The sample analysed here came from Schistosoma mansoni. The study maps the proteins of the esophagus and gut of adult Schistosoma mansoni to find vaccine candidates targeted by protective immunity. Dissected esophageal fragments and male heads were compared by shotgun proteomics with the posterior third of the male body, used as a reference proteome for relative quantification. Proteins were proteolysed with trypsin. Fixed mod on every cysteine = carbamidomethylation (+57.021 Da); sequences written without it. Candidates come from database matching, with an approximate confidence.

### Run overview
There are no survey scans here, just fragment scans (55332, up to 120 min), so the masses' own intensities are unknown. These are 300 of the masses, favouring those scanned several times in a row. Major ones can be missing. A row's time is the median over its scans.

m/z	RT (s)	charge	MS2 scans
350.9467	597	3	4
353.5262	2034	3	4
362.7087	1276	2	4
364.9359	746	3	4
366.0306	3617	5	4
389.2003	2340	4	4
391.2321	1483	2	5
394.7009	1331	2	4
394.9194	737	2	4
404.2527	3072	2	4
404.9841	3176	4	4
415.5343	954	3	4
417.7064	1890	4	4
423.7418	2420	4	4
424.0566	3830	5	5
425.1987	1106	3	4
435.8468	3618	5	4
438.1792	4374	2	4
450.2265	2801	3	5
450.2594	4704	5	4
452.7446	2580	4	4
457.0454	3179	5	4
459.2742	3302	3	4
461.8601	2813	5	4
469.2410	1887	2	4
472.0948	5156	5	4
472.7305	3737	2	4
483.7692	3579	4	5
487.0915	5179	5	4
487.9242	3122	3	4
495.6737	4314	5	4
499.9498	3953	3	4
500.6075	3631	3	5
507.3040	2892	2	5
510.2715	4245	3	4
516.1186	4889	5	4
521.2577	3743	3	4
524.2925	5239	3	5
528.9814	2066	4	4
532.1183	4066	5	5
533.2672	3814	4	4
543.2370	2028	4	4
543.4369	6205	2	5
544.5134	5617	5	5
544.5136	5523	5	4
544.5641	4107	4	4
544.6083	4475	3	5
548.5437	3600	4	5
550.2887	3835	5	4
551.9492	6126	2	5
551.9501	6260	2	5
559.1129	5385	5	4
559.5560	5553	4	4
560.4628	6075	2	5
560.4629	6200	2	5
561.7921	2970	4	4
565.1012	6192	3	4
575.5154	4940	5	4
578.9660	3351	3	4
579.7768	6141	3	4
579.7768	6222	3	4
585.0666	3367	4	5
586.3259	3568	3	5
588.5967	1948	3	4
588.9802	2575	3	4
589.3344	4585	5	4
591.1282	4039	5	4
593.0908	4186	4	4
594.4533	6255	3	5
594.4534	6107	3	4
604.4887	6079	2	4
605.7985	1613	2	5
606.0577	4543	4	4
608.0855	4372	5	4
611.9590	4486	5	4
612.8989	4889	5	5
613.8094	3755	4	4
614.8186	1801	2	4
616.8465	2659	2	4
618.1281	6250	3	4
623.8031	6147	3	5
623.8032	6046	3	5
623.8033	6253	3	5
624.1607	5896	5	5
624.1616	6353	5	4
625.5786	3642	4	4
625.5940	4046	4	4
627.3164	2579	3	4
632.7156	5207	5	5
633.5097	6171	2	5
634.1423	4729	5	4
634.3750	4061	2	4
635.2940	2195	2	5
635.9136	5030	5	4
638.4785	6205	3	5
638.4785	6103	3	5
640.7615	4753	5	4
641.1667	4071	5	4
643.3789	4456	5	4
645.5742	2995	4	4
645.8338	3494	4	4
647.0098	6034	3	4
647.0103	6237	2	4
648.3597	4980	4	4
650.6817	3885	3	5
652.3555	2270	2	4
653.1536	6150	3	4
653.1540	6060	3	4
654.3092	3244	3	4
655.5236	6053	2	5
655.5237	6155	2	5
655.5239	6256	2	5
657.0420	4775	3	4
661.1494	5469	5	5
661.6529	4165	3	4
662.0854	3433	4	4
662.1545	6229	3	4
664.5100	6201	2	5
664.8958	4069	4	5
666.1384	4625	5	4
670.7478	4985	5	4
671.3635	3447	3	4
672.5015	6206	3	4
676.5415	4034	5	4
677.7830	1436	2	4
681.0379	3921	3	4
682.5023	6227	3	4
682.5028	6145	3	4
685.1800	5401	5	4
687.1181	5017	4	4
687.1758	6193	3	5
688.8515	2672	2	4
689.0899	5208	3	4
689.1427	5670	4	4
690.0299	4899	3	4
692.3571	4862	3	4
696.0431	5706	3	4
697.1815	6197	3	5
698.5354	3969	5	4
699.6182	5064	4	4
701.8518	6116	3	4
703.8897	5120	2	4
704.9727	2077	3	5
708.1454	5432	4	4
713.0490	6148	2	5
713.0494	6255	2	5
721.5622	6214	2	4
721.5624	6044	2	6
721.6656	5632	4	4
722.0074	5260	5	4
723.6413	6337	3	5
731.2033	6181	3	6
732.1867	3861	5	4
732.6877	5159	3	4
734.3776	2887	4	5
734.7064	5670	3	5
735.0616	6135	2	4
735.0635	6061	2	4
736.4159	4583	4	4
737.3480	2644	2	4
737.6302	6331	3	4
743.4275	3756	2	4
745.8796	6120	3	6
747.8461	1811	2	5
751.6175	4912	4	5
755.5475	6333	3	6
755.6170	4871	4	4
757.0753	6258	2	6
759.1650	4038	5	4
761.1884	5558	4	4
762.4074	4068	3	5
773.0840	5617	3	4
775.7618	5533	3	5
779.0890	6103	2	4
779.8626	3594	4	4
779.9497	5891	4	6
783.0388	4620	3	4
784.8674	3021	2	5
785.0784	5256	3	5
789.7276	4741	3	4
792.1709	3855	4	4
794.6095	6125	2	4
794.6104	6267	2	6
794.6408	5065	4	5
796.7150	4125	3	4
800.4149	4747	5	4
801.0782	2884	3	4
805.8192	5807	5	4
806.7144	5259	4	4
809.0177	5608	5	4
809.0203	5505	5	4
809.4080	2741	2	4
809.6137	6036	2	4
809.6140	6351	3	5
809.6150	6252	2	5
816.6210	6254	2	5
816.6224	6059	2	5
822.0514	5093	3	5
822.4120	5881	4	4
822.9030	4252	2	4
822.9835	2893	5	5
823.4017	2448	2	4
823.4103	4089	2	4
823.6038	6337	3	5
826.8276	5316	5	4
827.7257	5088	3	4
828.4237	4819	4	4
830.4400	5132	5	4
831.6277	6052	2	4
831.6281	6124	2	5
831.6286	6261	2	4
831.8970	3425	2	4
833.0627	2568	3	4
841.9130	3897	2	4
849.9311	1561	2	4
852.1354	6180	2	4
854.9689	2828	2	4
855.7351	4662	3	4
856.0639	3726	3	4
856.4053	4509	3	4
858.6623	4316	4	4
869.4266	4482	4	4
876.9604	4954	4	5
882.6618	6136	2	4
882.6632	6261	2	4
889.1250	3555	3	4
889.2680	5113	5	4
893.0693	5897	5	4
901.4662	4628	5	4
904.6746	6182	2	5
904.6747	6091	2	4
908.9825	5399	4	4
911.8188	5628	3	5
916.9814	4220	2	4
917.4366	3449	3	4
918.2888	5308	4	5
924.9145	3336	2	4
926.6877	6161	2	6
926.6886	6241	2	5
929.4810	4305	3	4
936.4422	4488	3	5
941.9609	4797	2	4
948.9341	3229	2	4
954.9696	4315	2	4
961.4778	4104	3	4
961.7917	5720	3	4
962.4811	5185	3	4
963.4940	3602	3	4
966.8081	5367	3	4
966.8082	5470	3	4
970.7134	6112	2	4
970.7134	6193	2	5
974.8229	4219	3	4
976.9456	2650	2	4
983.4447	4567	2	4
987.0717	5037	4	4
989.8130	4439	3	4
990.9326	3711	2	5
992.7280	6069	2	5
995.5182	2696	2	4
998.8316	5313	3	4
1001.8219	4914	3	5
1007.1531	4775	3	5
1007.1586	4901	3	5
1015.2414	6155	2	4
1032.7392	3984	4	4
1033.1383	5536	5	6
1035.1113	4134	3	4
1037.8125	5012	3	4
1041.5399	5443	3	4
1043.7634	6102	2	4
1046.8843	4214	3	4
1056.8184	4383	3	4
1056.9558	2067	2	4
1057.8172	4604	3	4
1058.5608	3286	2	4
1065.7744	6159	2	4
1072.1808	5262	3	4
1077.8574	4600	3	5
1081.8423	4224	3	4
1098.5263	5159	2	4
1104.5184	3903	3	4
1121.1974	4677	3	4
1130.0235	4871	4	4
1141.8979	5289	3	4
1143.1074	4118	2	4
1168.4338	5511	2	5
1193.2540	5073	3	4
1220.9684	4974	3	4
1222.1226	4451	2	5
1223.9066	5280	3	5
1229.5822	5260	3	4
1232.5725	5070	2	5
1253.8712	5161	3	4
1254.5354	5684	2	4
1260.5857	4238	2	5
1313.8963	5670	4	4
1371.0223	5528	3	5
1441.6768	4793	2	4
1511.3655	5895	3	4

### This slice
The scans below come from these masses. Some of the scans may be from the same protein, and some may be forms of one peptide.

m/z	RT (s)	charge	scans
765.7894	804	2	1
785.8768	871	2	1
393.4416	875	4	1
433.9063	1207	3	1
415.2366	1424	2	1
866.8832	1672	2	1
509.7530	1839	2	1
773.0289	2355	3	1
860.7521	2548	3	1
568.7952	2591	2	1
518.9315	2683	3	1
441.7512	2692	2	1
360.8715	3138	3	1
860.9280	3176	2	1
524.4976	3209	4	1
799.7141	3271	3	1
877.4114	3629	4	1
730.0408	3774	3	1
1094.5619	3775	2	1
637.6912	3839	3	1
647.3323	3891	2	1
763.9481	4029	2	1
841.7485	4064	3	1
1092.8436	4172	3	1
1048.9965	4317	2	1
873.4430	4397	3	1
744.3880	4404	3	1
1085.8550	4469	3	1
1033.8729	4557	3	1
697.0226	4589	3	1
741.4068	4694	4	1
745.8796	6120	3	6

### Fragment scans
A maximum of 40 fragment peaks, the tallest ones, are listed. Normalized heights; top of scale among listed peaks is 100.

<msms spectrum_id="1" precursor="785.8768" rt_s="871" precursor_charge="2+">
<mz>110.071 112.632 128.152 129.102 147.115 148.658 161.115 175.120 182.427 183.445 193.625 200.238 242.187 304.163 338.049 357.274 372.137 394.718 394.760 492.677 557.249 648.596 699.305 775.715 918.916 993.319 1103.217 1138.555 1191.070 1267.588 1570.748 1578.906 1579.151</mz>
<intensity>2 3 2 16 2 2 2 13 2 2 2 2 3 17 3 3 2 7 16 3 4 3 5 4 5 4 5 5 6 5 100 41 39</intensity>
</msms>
Peptide: LKTDEERHEEER - 98%
Peak assignments: imm. H = 110.071, y1+ = 175.120, b2+ = 242.187, y2+ = 304.163, y8++ = 557.249, y5+ = 699.305, b9+ = 1138.555, b10+ = 1267.588, p+ = 1570.748

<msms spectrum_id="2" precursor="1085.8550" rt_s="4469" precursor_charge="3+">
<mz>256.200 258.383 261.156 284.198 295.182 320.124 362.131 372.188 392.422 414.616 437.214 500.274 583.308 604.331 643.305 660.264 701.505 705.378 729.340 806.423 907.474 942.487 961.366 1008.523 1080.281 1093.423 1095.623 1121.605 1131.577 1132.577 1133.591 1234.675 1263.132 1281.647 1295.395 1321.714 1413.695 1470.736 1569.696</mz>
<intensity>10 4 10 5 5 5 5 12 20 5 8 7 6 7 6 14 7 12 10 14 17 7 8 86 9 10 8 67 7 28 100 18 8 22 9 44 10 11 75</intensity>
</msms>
Peptide: DNKEEINPFANDDFGDISIITTTTTIENK - 90%
Peak assignments: y2+ = 261.156, internal-DFG = 320.124, y3-H2O+ = 372.188, internal-KEEI = 500.274, y5+ = 604.331, internal-PFANDD = 660.264, y6+ = 705.378, b6+ = 729.340, y7+ = 806.423, y8+ = 907.474, y9+ = 1008.523, y10+ = 1121.605, y12+ = 1321.714

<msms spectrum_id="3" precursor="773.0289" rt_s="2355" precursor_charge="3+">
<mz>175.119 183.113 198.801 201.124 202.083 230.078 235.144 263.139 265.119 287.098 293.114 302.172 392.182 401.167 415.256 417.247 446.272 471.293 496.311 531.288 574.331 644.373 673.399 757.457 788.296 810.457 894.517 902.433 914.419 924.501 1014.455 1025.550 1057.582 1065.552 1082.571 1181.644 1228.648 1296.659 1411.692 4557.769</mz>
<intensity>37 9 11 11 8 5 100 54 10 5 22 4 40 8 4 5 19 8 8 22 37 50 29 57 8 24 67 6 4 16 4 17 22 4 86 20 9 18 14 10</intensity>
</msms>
Peptide: VYEVNDGEDDVGTNHVQSALR - 99%
Peak assignments: y1+ = 175.119, internal-ND-CO = 202.083, internal-ND = 230.078, a2+ = 235.144, b2+ = 263.139, internal-YE-CO = 265.119, internal-NDG = 287.098, internal-YE = 293.114, b3+ = 392.182, y4+ = 446.272, y5+ = 574.331, y6+ = 673.399, y7+ = 810.457, y8+ = 924.501, y9+ = 1025.550, y10-NH3+ = 1065.552, y10+ = 1082.571, y11+ = 1181.644, y12+ = 1296.659, y13+ = 1411.692

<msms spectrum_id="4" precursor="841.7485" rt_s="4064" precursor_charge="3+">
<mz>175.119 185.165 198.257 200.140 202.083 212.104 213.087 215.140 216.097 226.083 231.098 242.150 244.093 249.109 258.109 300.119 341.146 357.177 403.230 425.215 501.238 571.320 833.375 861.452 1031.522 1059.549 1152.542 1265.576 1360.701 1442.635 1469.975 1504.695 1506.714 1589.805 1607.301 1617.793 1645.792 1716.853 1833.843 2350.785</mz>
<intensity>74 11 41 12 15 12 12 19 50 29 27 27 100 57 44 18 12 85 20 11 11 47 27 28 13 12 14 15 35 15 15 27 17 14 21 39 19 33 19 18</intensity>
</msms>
Peptide: NEIMVAPDRDYSLIVIQETSTE - 90%
Peak assignments: internal-PD = 213.087, a2+ = 216.097, b2-H2O+ = 226.083, y2-H2O+ = 231.098, internal-IQ = 242.150, b2+ = 244.093, y2+ = 249.109, internal-QE = 258.109, b3+ = 357.177, a14+ = 1589.805, b14+ = 1617.793, b15+ = 1716.853

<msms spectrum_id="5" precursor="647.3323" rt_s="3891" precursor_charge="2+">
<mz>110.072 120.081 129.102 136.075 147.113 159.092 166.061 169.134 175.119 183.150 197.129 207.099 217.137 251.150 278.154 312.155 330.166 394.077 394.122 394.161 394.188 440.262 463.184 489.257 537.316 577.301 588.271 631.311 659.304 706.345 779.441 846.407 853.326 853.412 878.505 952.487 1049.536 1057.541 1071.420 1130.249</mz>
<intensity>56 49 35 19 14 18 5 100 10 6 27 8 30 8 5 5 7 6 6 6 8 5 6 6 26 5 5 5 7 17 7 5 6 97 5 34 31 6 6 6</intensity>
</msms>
Peptide: LMPVFEDALMK - 99%
Peak assignments: imm. F = 120.081, y1-H2O+ = 129.102, y1+ = 147.113, a2+ = 217.137, y2+ = 278.154, internal-FEDA = 463.184, y5+ = 577.301, internal-PVFED = 588.271, internal-PVFEDA = 659.304, y6+ = 706.345, y7+ = 853.412, y8+ = 952.487, y9+ = 1049.536

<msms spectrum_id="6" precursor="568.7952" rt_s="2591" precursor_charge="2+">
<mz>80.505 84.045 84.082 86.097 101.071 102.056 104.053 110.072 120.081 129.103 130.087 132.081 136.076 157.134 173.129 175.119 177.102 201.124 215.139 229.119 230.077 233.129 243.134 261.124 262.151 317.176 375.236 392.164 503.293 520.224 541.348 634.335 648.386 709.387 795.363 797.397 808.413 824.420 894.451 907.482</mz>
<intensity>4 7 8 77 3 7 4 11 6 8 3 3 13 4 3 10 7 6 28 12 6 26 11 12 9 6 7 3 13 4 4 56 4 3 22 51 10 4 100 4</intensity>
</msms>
Peptide: IEPYMQLSR - 99%
Peak assignments: imm. E-H2O = 84.045, imm. L/I = 86.097, imm. Q = 101.071, imm. E = 102.056, imm. M = 104.053, imm. Y = 136.076, internal-LS-CO = 173.129, y1+ = 175.119, internal-LS = 201.124, a2+ = 215.139, internal-PY-CO = 233.129, b2+ = 243.134, internal-PY = 261.124, y2+ = 262.151, y3+ = 375.236, internal-PYM = 392.164, y4+ = 503.293, internal-PYMQ = 520.224, y5+ = 634.335, y6+ = 797.397, y7+ = 894.451

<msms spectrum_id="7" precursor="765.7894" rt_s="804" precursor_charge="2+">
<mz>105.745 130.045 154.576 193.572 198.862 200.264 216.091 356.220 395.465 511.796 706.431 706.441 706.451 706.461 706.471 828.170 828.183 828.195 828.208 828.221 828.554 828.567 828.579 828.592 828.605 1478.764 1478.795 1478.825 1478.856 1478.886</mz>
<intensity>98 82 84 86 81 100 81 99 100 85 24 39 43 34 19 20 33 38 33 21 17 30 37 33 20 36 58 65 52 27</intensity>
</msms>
Peptide: unassigned

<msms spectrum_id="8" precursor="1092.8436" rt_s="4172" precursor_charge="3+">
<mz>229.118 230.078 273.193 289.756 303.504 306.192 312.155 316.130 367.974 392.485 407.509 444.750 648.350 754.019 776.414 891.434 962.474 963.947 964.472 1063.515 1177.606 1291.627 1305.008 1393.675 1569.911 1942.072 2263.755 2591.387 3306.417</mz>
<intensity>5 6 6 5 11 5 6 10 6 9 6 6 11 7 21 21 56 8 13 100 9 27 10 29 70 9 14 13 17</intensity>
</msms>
Peptide: ALACFNLETKDDYDDLTDLTADQMQTLR - 60%; alternatively other - 40%
Peak assignments: internal-DL = 229.118, y5+ = 648.350, y6+ = 776.414, y7+ = 891.434, y8+ = 962.474, y9+ = 1063.515, y11+ = 1291.627

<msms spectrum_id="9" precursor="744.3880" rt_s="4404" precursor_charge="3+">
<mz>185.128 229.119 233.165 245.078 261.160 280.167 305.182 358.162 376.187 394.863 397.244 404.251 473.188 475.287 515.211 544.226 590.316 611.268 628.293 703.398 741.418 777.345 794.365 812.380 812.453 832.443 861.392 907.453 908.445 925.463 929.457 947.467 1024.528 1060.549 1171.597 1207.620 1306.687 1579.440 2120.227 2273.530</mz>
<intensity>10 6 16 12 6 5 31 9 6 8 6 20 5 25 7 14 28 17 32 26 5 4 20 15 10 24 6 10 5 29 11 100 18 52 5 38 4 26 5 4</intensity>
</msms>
Peptide: LAEENAPSIVFIDEIDAVGTK - 99%
Peak assignments: b2+ = 185.128, internal-ID = 229.119, internal-FI-CO = 233.165, internal-DE = 245.078, internal-FI = 261.160, y3+ = 305.182, internal-IDE = 358.162, internal-FID = 376.187, internal-PSIV = 397.244, y4+ = 404.251, internal-DEID = 473.188, y5+ = 475.287, y6+ = 590.316, b6-NH3+ = 611.268, b6+ = 628.293, y7+ = 703.398, b8-H2O+ = 794.365, b8+ = 812.380, y8+ = 832.443, b9-H2O+ = 907.453, b9+ = 925.463, y9-H2O+ = 929.457, y9+ = 947.467, b10+ = 1024.528, y10+ = 1060.549, b11+ = 1171.597, y11+ = 1207.620, y12+ = 1306.687

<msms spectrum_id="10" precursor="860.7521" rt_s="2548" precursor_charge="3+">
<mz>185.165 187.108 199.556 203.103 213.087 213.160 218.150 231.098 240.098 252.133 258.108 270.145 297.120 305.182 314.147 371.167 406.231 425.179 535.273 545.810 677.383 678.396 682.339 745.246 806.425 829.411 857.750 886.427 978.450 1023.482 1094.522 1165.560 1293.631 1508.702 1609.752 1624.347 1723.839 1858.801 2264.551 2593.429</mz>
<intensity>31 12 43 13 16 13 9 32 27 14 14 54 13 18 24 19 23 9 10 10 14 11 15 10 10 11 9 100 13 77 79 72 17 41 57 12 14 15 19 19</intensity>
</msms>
Peptide: VSTEQGQQLTSQQAAHGFFETSAK - 99%
Peak assignments: b2+ = 187.108, internal-TE-CO = 203.103, internal-TE-H2O = 213.087, y2+ = 218.150, internal-TE = 231.098, internal-EQ-H2O = 240.098, internal-EQ = 258.108, b3-H2O+ = 270.145, y3+ = 305.182, internal-QGQ = 314.147, y4+ = 406.231, y5+ = 535.273, y6+ = 682.339, y7+ = 829.411, y8+ = 886.427, y9+ = 1023.482, y10+ = 1094.522, y11+ = 1165.560, y12+ = 1293.631, y14+ = 1508.702, y15+ = 1609.752

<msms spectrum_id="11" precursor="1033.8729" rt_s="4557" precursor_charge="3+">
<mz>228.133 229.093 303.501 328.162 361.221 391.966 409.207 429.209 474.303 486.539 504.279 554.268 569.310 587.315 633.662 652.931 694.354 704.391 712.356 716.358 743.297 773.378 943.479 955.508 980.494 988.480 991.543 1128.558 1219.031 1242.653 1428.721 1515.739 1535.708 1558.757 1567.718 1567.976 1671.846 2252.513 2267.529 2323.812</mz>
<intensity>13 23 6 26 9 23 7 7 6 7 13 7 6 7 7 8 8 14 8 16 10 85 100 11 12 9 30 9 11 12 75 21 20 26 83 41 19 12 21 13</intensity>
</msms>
Peptide: NNVTTTVPGTALFLGVGDTGQLGLGPDVTER - 60%; alternatively other - 40%
Peak assignments: internal-GLG = 228.133, b2+ = 229.093, b3+ = 328.162, b4+ = 429.209, y4+ = 504.279, internal-PGTALF = 587.315, b7-H2O+ = 712.356, y6+ = 716.358, y7+ = 773.378, y9+ = 943.479

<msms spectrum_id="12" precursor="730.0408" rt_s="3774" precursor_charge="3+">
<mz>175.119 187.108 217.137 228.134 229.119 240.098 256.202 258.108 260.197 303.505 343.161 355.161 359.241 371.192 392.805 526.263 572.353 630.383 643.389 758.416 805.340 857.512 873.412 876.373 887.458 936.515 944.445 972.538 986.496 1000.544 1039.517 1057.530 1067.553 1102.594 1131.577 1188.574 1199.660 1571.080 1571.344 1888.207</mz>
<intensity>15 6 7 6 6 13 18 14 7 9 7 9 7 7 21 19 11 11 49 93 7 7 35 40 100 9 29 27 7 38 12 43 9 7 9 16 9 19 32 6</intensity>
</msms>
Peptide: APQETYADIGGLDVQIQEIK - 90%
Peak assignments: y2+ = 260.197, y5+ = 630.383, y7+ = 857.512, b8+ = 876.373, y8+ = 972.538, y11+ = 1199.660

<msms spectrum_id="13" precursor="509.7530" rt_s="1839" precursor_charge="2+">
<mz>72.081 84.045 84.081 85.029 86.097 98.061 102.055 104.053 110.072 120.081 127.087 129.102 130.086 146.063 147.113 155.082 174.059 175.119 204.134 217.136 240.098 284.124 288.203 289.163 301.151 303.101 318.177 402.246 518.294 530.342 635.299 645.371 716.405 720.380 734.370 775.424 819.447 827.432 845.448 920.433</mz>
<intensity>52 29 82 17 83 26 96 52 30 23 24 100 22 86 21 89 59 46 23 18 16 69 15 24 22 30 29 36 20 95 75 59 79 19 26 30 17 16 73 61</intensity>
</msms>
Peptide: [Acetyl]-MEADKLNR - 99%
Peak assignments: imm. E-H2O = 84.045, imm. K-NH3 = 84.081, imm. L/I = 86.097, imm. E = 102.055, imm. M = 104.053, a1+ = 146.063, b1+ = 174.059, y1+ = 175.119, y2+ = 289.163, b2+ = 303.101, y3+ = 402.246, y4+ = 530.342, y5+ = 645.371, y6+ = 716.405, y7-H2O+ = 827.432, y7+ = 845.448

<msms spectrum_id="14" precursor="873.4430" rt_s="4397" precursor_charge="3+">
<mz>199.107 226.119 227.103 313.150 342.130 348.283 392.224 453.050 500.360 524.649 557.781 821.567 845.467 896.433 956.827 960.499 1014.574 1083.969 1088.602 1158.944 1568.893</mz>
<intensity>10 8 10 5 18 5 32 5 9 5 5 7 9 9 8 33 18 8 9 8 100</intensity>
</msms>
Peptide: GSVPEDITNNYNILKDTEDLLVR - 60%; alternatively other - 40%
Peak assignments: b3-H2O+ = 226.119, internal-PED = 342.130, y4+ = 500.360, y7+ = 845.467, y8+ = 960.499, y9+ = 1088.602

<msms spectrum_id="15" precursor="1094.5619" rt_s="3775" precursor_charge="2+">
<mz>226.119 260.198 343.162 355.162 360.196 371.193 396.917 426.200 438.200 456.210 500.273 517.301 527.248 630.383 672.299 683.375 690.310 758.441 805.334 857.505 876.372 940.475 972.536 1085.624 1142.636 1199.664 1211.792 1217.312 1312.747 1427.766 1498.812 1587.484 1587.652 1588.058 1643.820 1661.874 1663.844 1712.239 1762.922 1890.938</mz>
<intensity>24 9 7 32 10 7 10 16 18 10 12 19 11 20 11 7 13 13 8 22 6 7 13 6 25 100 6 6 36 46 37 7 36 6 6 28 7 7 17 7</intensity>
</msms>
Same neutral mass as scan 12, in a different charge state and at about the same time. Recurring here: that scan's b8+, y2+, y5+, y7+, y8+ and y11+.
Peptide: APQETYADIGGLDVQIQEIK - 99%
Peak assignments: internal-PQ = 226.119, y2+ = 260.198, internal-DVQ = 343.162, internal-PQE = 355.162, internal-IQE = 371.193, b4+ = 426.200, internal-PQET = 456.210, y4-NH3+ = 500.273, y4+ = 517.301, b5+ = 527.248, y5+ = 630.383, b6-H2O+ = 672.299, b6+ = 690.310, y6+ = 758.441, y7+ = 857.505, b8+ = 876.372, y8+ = 972.536, y9+ = 1085.624, y10+ = 1142.636, y11+ = 1199.664, y12+ = 1312.747, y13+ = 1427.766, y14+ = 1498.812, y15+ = 1661.874, y16+ = 1762.922

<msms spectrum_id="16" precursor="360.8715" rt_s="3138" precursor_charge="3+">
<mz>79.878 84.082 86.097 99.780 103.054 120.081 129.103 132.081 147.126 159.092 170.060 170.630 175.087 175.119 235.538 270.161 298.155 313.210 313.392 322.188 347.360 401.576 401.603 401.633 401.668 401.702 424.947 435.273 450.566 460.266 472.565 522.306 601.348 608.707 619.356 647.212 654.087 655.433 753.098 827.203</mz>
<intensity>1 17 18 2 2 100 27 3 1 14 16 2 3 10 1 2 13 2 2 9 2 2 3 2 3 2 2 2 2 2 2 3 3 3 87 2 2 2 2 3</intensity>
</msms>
Peptide: FWKPSIFR - 99%
Peak assignments: imm. K-NH3 = 84.082, imm. L/I = 86.097, imm. F = 120.081, imm. W = 159.092, y1+ = 175.119, y2+ = 322.188, y3+ = 435.273, y4+ = 522.306, y5-H2O+ = 601.348, y5+ = 619.356

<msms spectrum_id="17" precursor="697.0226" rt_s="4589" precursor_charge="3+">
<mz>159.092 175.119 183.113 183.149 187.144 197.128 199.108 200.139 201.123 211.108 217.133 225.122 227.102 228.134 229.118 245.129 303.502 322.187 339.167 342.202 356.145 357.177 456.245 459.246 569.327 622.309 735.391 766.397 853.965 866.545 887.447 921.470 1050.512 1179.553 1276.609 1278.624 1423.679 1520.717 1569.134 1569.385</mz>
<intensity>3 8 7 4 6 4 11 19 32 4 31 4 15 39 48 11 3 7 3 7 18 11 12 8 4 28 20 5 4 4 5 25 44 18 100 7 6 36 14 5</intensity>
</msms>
Peptide: VEINIPFPEEWIYHFR - 99%
Peak assignments: imm. W = 159.092, y1+ = 175.119, internal-PE-CO = 199.108, internal-IN-CO = 200.139, a2+ = 201.123, b2-H2O+ = 211.108, internal-PF-CO = 217.133, internal-PE = 227.102, internal-IN = 228.134, b2+ = 229.118, internal-PF = 245.129, y2+ = 322.187, internal-EIN-H2O = 339.167, b3+ = 342.202, internal-PEE = 356.145, internal-EIN = 357.177, b4+ = 456.245, y3+ = 459.246, b5+ = 569.327, y4+ = 622.309, y5+ = 735.391, y6+ = 921.470, y7+ = 1050.512, y8+ = 1179.553, y9+ = 1276.609, y10+ = 1423.679, y11+ = 1520.717

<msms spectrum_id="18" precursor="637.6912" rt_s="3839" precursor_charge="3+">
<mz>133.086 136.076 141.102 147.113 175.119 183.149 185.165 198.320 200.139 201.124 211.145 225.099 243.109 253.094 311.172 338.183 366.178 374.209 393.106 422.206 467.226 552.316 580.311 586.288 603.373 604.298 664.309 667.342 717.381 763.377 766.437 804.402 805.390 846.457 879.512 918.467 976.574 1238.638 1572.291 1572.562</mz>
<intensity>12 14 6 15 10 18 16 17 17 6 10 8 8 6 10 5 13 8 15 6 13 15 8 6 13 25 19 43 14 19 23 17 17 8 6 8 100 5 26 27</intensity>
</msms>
Peptide: QNITLDHIPIYTEILK - 90%
Peak assignments: imm. Y = 136.076, y1+ = 147.113, internal-IP-CO = 183.149, internal-IP = 211.145, b2-H2O+ = 225.099, b2+ = 243.109, internal-DH = 253.094, b3-H2O+ = 338.183, internal-LDH = 366.178, internal-PIY = 374.209, internal-TLDH = 467.226, b5-H2O+ = 552.316, y5+ = 603.373, internal-PIYTE = 604.298, b6-H2O+ = 667.342, internal-PIYTEI = 717.381, y6+ = 766.437, b7-H2O+ = 804.402, b7-NH3+ = 805.390, b8-NH3+ = 918.467, y8+ = 976.574

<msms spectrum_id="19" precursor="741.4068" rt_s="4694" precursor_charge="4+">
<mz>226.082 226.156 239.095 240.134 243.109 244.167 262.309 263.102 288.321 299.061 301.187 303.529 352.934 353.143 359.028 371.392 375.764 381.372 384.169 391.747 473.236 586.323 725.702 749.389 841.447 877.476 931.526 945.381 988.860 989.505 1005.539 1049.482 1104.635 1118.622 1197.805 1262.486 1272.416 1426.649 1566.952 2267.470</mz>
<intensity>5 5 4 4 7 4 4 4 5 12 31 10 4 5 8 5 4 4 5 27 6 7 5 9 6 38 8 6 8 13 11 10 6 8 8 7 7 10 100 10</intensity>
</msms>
Peptide: AVANQTSATFLRVVGSELIQKYLGDGPK - 90%
Peak assignments: y2-H2O+ = 226.156, y2+ = 244.167, y3+ = 301.187, y5+ = 473.236, y6+ = 586.323, y7+ = 749.389, y8+ = 877.476, y9+ = 1005.539, y10+ = 1118.622

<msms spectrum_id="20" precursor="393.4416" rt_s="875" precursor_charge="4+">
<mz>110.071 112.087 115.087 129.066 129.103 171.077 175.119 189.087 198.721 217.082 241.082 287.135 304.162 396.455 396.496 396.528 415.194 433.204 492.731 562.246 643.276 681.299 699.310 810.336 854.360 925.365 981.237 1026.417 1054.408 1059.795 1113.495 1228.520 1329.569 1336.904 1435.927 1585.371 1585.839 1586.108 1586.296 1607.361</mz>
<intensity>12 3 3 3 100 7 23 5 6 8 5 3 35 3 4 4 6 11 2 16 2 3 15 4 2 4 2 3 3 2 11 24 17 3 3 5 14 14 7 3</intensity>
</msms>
The same neutral mass as scan 1, in a different charge state and at about the same time. Recurring here: scan 1's y1+, y2+ and y5+.
Peptide: LKTDEERHEEER - 99%
Peak assignments: imm. H = 110.071, imm. R-NH3 = 112.087, y1+ = 175.119, internal-TD-CO = 189.087, internal-TD = 217.082, y2-NH3+ = 287.135, y2+ = 304.162, y3-H2O+ = 415.194, y3+ = 433.204, y7++ = 492.731, y4+ = 562.246, y5-H2O+ = 681.299, y5+ = 699.310, y8+ = 1113.495, y9+ = 1228.520, y10+ = 1329.569

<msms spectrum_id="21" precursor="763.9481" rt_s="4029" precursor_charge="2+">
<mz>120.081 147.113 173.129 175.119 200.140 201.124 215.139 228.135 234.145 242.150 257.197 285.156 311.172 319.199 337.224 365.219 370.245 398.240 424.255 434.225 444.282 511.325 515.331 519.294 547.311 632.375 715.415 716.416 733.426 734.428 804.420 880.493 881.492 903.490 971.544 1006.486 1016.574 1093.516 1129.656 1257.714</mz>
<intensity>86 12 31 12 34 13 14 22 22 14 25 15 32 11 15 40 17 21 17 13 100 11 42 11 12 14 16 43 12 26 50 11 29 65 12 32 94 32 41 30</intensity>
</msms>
Peptide: GVIGAIIVSSDGIAVR - 90%
Peak assignments: y1+ = 175.119, internal-IGA = 242.150, a5+ = 370.245, b5+ = 398.240, b6+ = 511.325, y5+ = 515.331, y8+ = 804.420, y9+ = 903.490, y10+ = 1016.574, y11+ = 1129.656, y13+ = 1257.714

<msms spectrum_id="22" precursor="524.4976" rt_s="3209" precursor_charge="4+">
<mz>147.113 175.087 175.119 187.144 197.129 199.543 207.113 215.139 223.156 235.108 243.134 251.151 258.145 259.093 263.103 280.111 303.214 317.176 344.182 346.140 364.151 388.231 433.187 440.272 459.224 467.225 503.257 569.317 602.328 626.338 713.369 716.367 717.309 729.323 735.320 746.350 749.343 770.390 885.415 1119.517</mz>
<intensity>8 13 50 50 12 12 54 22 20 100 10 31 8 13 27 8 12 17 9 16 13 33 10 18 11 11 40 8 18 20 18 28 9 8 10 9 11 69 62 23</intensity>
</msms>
Peptide: DFTLEELQSFDGSGEHKR - 99%
Peak assignments: y1+ = 175.119, internal-TL-CO = 187.144, internal-TL-H2O = 197.129, internal-TL = 215.139, a2+ = 235.108, internal-LE = 243.134, internal-EE = 259.093, b2+ = 263.103, y2+ = 303.214, internal-TLE = 344.182, b3-H2O+ = 346.140, b3+ = 364.151, y3+ = 440.272, b4-H2O+ = 459.224, y4+ = 569.317, y5+ = 626.338, y6+ = 713.369, b6-H2O+ = 717.309, b6+ = 735.320, y7+ = 770.390, y8+ = 885.415, y10+ = 1119.517
Likely interfering peptide: HLSEFDKCFIVNVDNVR (4+), giving b2+ = 251.151, y3+ = 388.231, b4+ = 467.225, y4+ = 503.257, y5+ = 602.328, y6+ = 716.367, b6+ = 729.323

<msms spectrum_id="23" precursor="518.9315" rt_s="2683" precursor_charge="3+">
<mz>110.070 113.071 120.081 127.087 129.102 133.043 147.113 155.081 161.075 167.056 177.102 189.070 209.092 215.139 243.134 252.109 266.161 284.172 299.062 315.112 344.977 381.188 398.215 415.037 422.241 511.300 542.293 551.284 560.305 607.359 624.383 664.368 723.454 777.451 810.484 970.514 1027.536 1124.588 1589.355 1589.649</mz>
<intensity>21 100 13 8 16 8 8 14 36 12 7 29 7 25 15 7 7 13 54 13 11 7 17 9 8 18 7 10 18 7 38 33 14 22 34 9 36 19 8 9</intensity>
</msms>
Peptide: GMLEPGCSVLLNHK - 99%
Peak assignments: imm. H = 110.070, internal-PG-CO = 127.087, y1-H2O+ = 129.102, imm. C(cam) = 133.043, y1+ = 147.113, internal-PG = 155.081, a2+ = 161.075, b2+ = 189.070, internal-LE-CO = 215.139, internal-LE = 243.134, internal-NH = 252.109, y2-H2O+ = 266.161, y2+ = 284.172, internal-PGC = 315.112, y3-NH3+ = 381.188, y3+ = 398.215, y4+ = 511.300, y5-NH3+ = 607.359, y5+ = 624.383, y6+ = 723.454, y7+ = 810.484, y8+ = 970.514, y9+ = 1027.536, y10+ = 1124.588

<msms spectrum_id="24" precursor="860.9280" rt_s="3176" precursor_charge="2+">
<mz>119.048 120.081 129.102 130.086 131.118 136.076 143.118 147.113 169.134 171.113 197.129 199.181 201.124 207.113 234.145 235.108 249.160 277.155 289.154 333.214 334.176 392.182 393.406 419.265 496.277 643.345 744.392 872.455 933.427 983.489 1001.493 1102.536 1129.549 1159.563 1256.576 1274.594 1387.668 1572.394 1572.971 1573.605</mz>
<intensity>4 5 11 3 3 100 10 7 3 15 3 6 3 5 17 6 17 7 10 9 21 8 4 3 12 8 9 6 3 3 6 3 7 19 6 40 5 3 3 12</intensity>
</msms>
Peptide: VAYLDGTEQTFYVSK - 99%
Peak assignments: imm. F = 120.081, y1-H2O+ = 129.102, y1-NH3+ = 130.086, imm. Y = 136.076, a2+ = 143.118, y1+ = 147.113, b2+ = 171.113, internal-AY-CO = 207.113, y2+ = 234.145, internal-AY = 235.108, internal-YL-CO = 249.160, internal-YL = 277.155, y3+ = 333.214, b3+ = 334.176, internal-YLD = 392.182, y4+ = 496.277, y5+ = 643.345, y6+ = 744.392, y7+ = 872.455, y8-H2O+ = 983.489, y8+ = 1001.493, y9+ = 1102.536, y10+ = 1159.563, y11-H2O+ = 1256.576, y11+ = 1274.594, y12+ = 1387.668

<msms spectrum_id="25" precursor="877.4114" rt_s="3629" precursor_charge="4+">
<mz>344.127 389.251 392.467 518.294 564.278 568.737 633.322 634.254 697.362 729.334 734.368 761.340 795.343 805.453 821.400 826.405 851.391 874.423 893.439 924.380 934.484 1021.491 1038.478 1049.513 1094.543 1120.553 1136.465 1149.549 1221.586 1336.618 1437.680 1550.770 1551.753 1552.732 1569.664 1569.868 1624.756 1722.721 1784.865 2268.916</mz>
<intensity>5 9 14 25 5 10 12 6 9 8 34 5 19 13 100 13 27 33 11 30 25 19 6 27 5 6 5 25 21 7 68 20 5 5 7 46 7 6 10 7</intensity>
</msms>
Peptide: KRS[Phospho]DIDEPDMLNIDPHITDTADISTDELTR - 75%; alternatively other - 25%
Peak assignments: internal-PDM = 344.127, y3+ = 389.251, y4+ = 518.294, internal-PHITD = 564.278, b9++ = 568.737, y5+ = 633.322, b10++ = 634.254, b6-H3PO4+ = 697.362, y6+ = 734.368, b6+ = 795.343, y7+ = 821.400, b7-H3PO4+ = 826.405, b7+ = 924.380, y8+ = 934.484, b9-H3PO4+ = 1038.478, y9+ = 1049.513, y10+ = 1120.553, b9+ = 1136.465, y11+ = 1221.586, y12+ = 1336.618, y13+ = 1437.680, y14+ = 1550.770, b14-H3PO4+ = 1624.756, b14+ = 1722.721, y16+ = 1784.865

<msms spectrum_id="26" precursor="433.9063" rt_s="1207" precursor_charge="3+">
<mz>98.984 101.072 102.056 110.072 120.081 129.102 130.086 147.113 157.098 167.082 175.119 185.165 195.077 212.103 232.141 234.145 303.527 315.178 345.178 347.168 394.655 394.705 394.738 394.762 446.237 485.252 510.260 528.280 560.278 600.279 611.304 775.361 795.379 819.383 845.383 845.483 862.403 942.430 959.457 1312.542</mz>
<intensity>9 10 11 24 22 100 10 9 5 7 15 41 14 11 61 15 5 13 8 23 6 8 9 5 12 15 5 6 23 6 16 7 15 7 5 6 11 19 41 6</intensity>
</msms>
Peptide: VIKPSSQNVDGR - 99%
Peak assignments: imm. Q = 101.072, y1+ = 175.119, a2+ = 185.165, y2+ = 232.141, y3+ = 347.168, y4+ = 446.237, y5+ = 560.278, y8-NH3+ = 845.383, y8+ = 862.403, y9-NH3+ = 942.430, y9+ = 959.457

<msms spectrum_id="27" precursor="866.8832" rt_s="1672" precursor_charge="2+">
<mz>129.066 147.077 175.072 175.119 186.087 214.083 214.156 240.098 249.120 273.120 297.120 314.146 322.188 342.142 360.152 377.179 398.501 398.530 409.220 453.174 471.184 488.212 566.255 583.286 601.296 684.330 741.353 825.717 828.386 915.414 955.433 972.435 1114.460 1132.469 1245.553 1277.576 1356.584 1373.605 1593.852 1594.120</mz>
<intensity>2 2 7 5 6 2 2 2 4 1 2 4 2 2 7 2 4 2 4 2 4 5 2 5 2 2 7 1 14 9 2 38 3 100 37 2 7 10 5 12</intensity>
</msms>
Peptide: SSGQQICGSSGTSSSFR - 99%
Peak assignments: a2+ = 147.077, b2+ = 175.072, y1+ = 175.119, internal-GQ = 186.087, b3-H2O+ = 214.083, internal-SGQ = 273.120, internal-GQQ = 314.146, y2+ = 322.188, b4-H2O+ = 342.142, b4+ = 360.152, y3+ = 409.220, b5-NH3+ = 471.184, b5+ = 488.212, y5-NH3+ = 566.255, y5+ = 583.286, b6+ = 601.296, y6+ = 684.330, y7+ = 741.353, y8+ = 828.386, y9+ = 915.414, y10+ = 972.435, y11-H2O+ = 1114.460, y11+ = 1132.469, y12+ = 1245.553, y13-NH3+ = 1356.584, y13+ = 1373.605

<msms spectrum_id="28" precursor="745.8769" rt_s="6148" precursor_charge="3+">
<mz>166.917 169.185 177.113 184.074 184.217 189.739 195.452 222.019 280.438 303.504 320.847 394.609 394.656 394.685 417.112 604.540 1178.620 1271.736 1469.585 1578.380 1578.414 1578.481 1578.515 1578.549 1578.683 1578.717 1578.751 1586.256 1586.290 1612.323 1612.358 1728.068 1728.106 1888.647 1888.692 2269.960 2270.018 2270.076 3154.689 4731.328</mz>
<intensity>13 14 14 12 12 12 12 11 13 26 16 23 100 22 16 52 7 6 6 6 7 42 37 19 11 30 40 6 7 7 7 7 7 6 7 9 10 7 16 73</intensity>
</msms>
Peptide: unknown

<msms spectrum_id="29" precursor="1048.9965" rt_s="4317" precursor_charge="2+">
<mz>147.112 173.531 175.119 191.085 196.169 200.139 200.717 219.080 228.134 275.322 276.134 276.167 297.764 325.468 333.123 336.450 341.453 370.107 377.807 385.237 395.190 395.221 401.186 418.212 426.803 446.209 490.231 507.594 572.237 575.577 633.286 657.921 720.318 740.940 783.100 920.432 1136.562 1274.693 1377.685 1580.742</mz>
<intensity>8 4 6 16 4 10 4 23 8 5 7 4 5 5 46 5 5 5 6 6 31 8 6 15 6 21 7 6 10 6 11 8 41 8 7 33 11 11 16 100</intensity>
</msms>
Peptide: SMNILDFNIESISNEENK - 90%
Peak assignments: y1+ = 147.112, a2+ = 191.085, b2+ = 219.080, b3+ = 333.123, a4+ = 418.212, b4+ = 446.209, internal-LDFN = 490.231, y5+ = 633.286, y6+ = 720.318, y8+ = 920.432, b12+ = 1377.685

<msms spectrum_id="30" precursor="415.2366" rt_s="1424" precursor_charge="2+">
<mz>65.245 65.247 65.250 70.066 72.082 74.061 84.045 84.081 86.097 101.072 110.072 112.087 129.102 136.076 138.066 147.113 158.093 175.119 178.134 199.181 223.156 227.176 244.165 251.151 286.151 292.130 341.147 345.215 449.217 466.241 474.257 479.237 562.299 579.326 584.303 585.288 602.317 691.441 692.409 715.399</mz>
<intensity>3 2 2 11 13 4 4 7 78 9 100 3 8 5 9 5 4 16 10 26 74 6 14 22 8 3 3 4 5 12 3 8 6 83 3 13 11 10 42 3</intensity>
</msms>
Peptide: HLYLAGR - 90%; alternatively HIYLAGR - 5%
Peak assignments (top candidate): imm. L/I = 86.097, imm. H = 110.072, imm. R-NH3 = 112.087, imm. Y = 136.076, y1-NH3+ = 158.093, y1+ = 175.119, a2+ = 223.156, b2+ = 251.151, y3-NH3+ = 286.151, y5-NH3+ = 562.299, y5+ = 579.326, y6+ = 692.409

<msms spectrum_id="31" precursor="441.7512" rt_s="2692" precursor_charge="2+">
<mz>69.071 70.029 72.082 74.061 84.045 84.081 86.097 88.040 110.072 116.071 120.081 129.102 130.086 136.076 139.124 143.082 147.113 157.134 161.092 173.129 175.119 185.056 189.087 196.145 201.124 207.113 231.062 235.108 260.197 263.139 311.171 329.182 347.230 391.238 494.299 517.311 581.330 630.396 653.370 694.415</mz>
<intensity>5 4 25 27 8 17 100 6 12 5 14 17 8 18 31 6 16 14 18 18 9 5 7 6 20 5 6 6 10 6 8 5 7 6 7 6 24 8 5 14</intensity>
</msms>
Peptide: TSISFSLK - 99%
Peak assignments: a1+ = 74.061, imm. K-NH3 = 84.081, imm. L/I = 86.097, imm. F = 120.081, y1-H2O+ = 129.102, y1-NH3+ = 130.086, y1+ = 147.113, a2+ = 161.092, internal-SI-CO = 173.129, b2+ = 189.087, internal-SI = 201.124, internal-SF-CO = 207.113, internal-SF = 235.108, y2+ = 260.197, y3+ = 347.230, y4+ = 494.299, y5+ = 581.330, y6+ = 694.415

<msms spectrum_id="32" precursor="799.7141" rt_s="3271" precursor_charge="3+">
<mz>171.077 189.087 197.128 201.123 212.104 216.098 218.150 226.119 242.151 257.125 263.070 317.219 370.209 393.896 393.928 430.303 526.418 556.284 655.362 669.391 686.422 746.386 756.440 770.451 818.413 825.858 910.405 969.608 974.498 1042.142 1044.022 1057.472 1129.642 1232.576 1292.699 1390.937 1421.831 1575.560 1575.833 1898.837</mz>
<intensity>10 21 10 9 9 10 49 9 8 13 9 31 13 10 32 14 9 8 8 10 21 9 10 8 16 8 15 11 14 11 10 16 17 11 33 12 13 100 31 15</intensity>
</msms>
Peptide: TSM[Oxidation]DNSTTNHYCGLIQQLVAK - 90%
Peak assignments: b2-H2O+ = 171.077, b2+ = 189.087, y2-NH3+ = 201.123, y2+ = 218.150, y3+ = 317.219, internal-IQQ = 370.209, y4+ = 430.303, y6-NH3+ = 669.391, y6+ = 686.422, y9+ = 969.608, y10+ = 1129.642, y11+ = 1292.699

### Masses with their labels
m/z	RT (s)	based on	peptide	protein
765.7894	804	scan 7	unlabelled	-
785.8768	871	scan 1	LKTDEERHEEER	26S protease regulatory subunit, putative (A0A3Q0KT73)
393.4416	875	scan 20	LKTDEERHEEER	26S protease regulatory subunit, putative (A0A3Q0KT73)
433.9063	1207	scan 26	VIKPSSQNVDGR	Regulator of chromosome condensation, putative (G4LZG8)
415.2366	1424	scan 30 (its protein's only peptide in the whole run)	HLYLAGR	Phosphatidate cytidylyltransferase, mitochondrial (G4V8Y8) (rests on one peptide)
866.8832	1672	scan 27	SSGQQICGSSGTSSSFR	Putative 4.1 G protein (A0A3Q0KDW0)
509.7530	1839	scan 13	[Acetyl]-MEADKLNR	Spc7 domain-containing protein (A0A5K4FCC7)
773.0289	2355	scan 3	VYEVNDGEDDVGTNHVQSALR	Putative membrane associated progesterone receptor (G4V9R2)
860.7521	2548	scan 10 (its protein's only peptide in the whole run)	VSTEQGQQLTSQQAAHGFFETSAK	Putative rabb and C (A0A3Q0KGU5) (rests on one peptide)
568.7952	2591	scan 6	IEPYMQLSR	Spc7 domain-containing protein (A0A5K4FCC7)
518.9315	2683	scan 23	GMLEPGCSVLLNHK	26S protease regulatory subunit, putative (A0A3Q0KT73)
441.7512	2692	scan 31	TSISFSLK	Putative 4.1 G protein (A0A3Q0KDW0)
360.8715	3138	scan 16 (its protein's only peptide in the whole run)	FWKPSIFR	Putative progestin and adipoq receptor family member VI (G4VCE0) (rests on one peptide)
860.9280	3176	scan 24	VAYLDGTEQTFYVSK	Putative 4.1 G protein (A0A3Q0KDW0)
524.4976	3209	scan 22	DFTLEELQSFDGSGEHKR	Putative membrane associated progesterone receptor (G4V9R2)
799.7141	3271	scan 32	TSM[Oxidation]DNSTTNHYCGLIQQLVAK	Dynein light chain roadblock (Q15ET8)
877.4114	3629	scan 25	KRS[Phospho]DIDEPDMLNIDPHITDTADISTDELTR (uncertain)	Spc7 domain-containing protein (A0A5K4FCC7), if the peptide is right
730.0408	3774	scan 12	APQETYADIGGLDVQIQEIK	26S protease regulatory subunit, putative (A0A3Q0KT73)
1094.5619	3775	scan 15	APQETYADIGGLDVQIQEIK	26S protease regulatory subunit, putative (A0A3Q0KT73)
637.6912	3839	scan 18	QNITLDHIPIYTEILK	Spc7 domain-containing protein (A0A5K4FCC7)
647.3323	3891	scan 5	LMPVFEDALMK	Spc7 domain-containing protein (A0A5K4FCC7)
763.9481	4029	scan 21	GVIGAIIVSSDGIAVR	Dynein light chain roadblock (Q15ET8)
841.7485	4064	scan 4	NEIMVAPDRDYSLIVIQETSTE	Dynein light chain roadblock (Q15ET8)
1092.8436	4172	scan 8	ALACFNLETKDDYDDLTDLTADQMQTLR (uncertain)	Putative membrane associated progesterone receptor (G4V9R2), if the peptide is right
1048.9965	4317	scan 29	SMNILDFNIESISNEENK	Spc7 domain-containing protein (A0A5K4FCC7)
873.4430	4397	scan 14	GSVPEDITNNYNILKDTEDLLVR (uncertain)	Spc7 domain-containing protein (A0A5K4FCC7), if the peptide is right
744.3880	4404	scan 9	LAEENAPSIVFIDEIDAVGTK	26S protease regulatory subunit, putative (A0A3Q0KT73)
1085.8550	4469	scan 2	DNKEEINPFANDDFGDISIITTTTTIENK	Spc7 domain-containing protein (A0A5K4FCC7)
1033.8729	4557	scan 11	NNVTTTVPGTALFLGVGDTGQLGLGPDVTER (uncertain)	Regulator of chromosome condensation, putative (G4LZG8), if the peptide is right
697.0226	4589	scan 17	VEINIPFPEEWIYHFR	Spc7 domain-containing protein (A0A5K4FCC7)
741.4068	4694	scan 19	AVANQTSATFLRVVGSELIQKYLGDGPK	26S protease regulatory subunit, putative (A0A3Q0KT73)
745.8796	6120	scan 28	unlabelled	-

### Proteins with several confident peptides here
- Scans 1, 9, 12, 15, 19, 20 and 23: 5 peptides of 26S protease regulatory subunit, putative (A0A3Q0KT73). These scans cover residues 81-92, 138-151, 175-194, 234-261 and 269-289 of its 436 residues.
- Scans 2, 5, 6, 13, 17, 18 and 29: 7 peptides of Spc7 domain-containing protein (A0A5K4FCC7). These scans cover residues 1132-1139, 1260-1288, 1482-1499, 1673-1681, 1729-1744, 1756-1766 and 1938-1953 of its 2207 residues. Scans 14 and 25 may belong here too.
- Scans 3 and 22: 2 peptides of Putative membrane associated progesterone receptor (G4V9R2). These scans cover residues 60-77 and 166-186 of its 190 residues. Scan 8 may belong here too.
- Scans 4, 21 and 32: 3 peptides of Dynein light chain roadblock (Q15ET8). These scans cover residues 16-52 and 76-97 of its 97 residues.
- Scans 24, 27 and 31: 3 peptides of Putative 4.1 G protein (A0A3Q0KDW0). These scans cover residues 45-59, 109-116 and 400-416 of its 567 residues.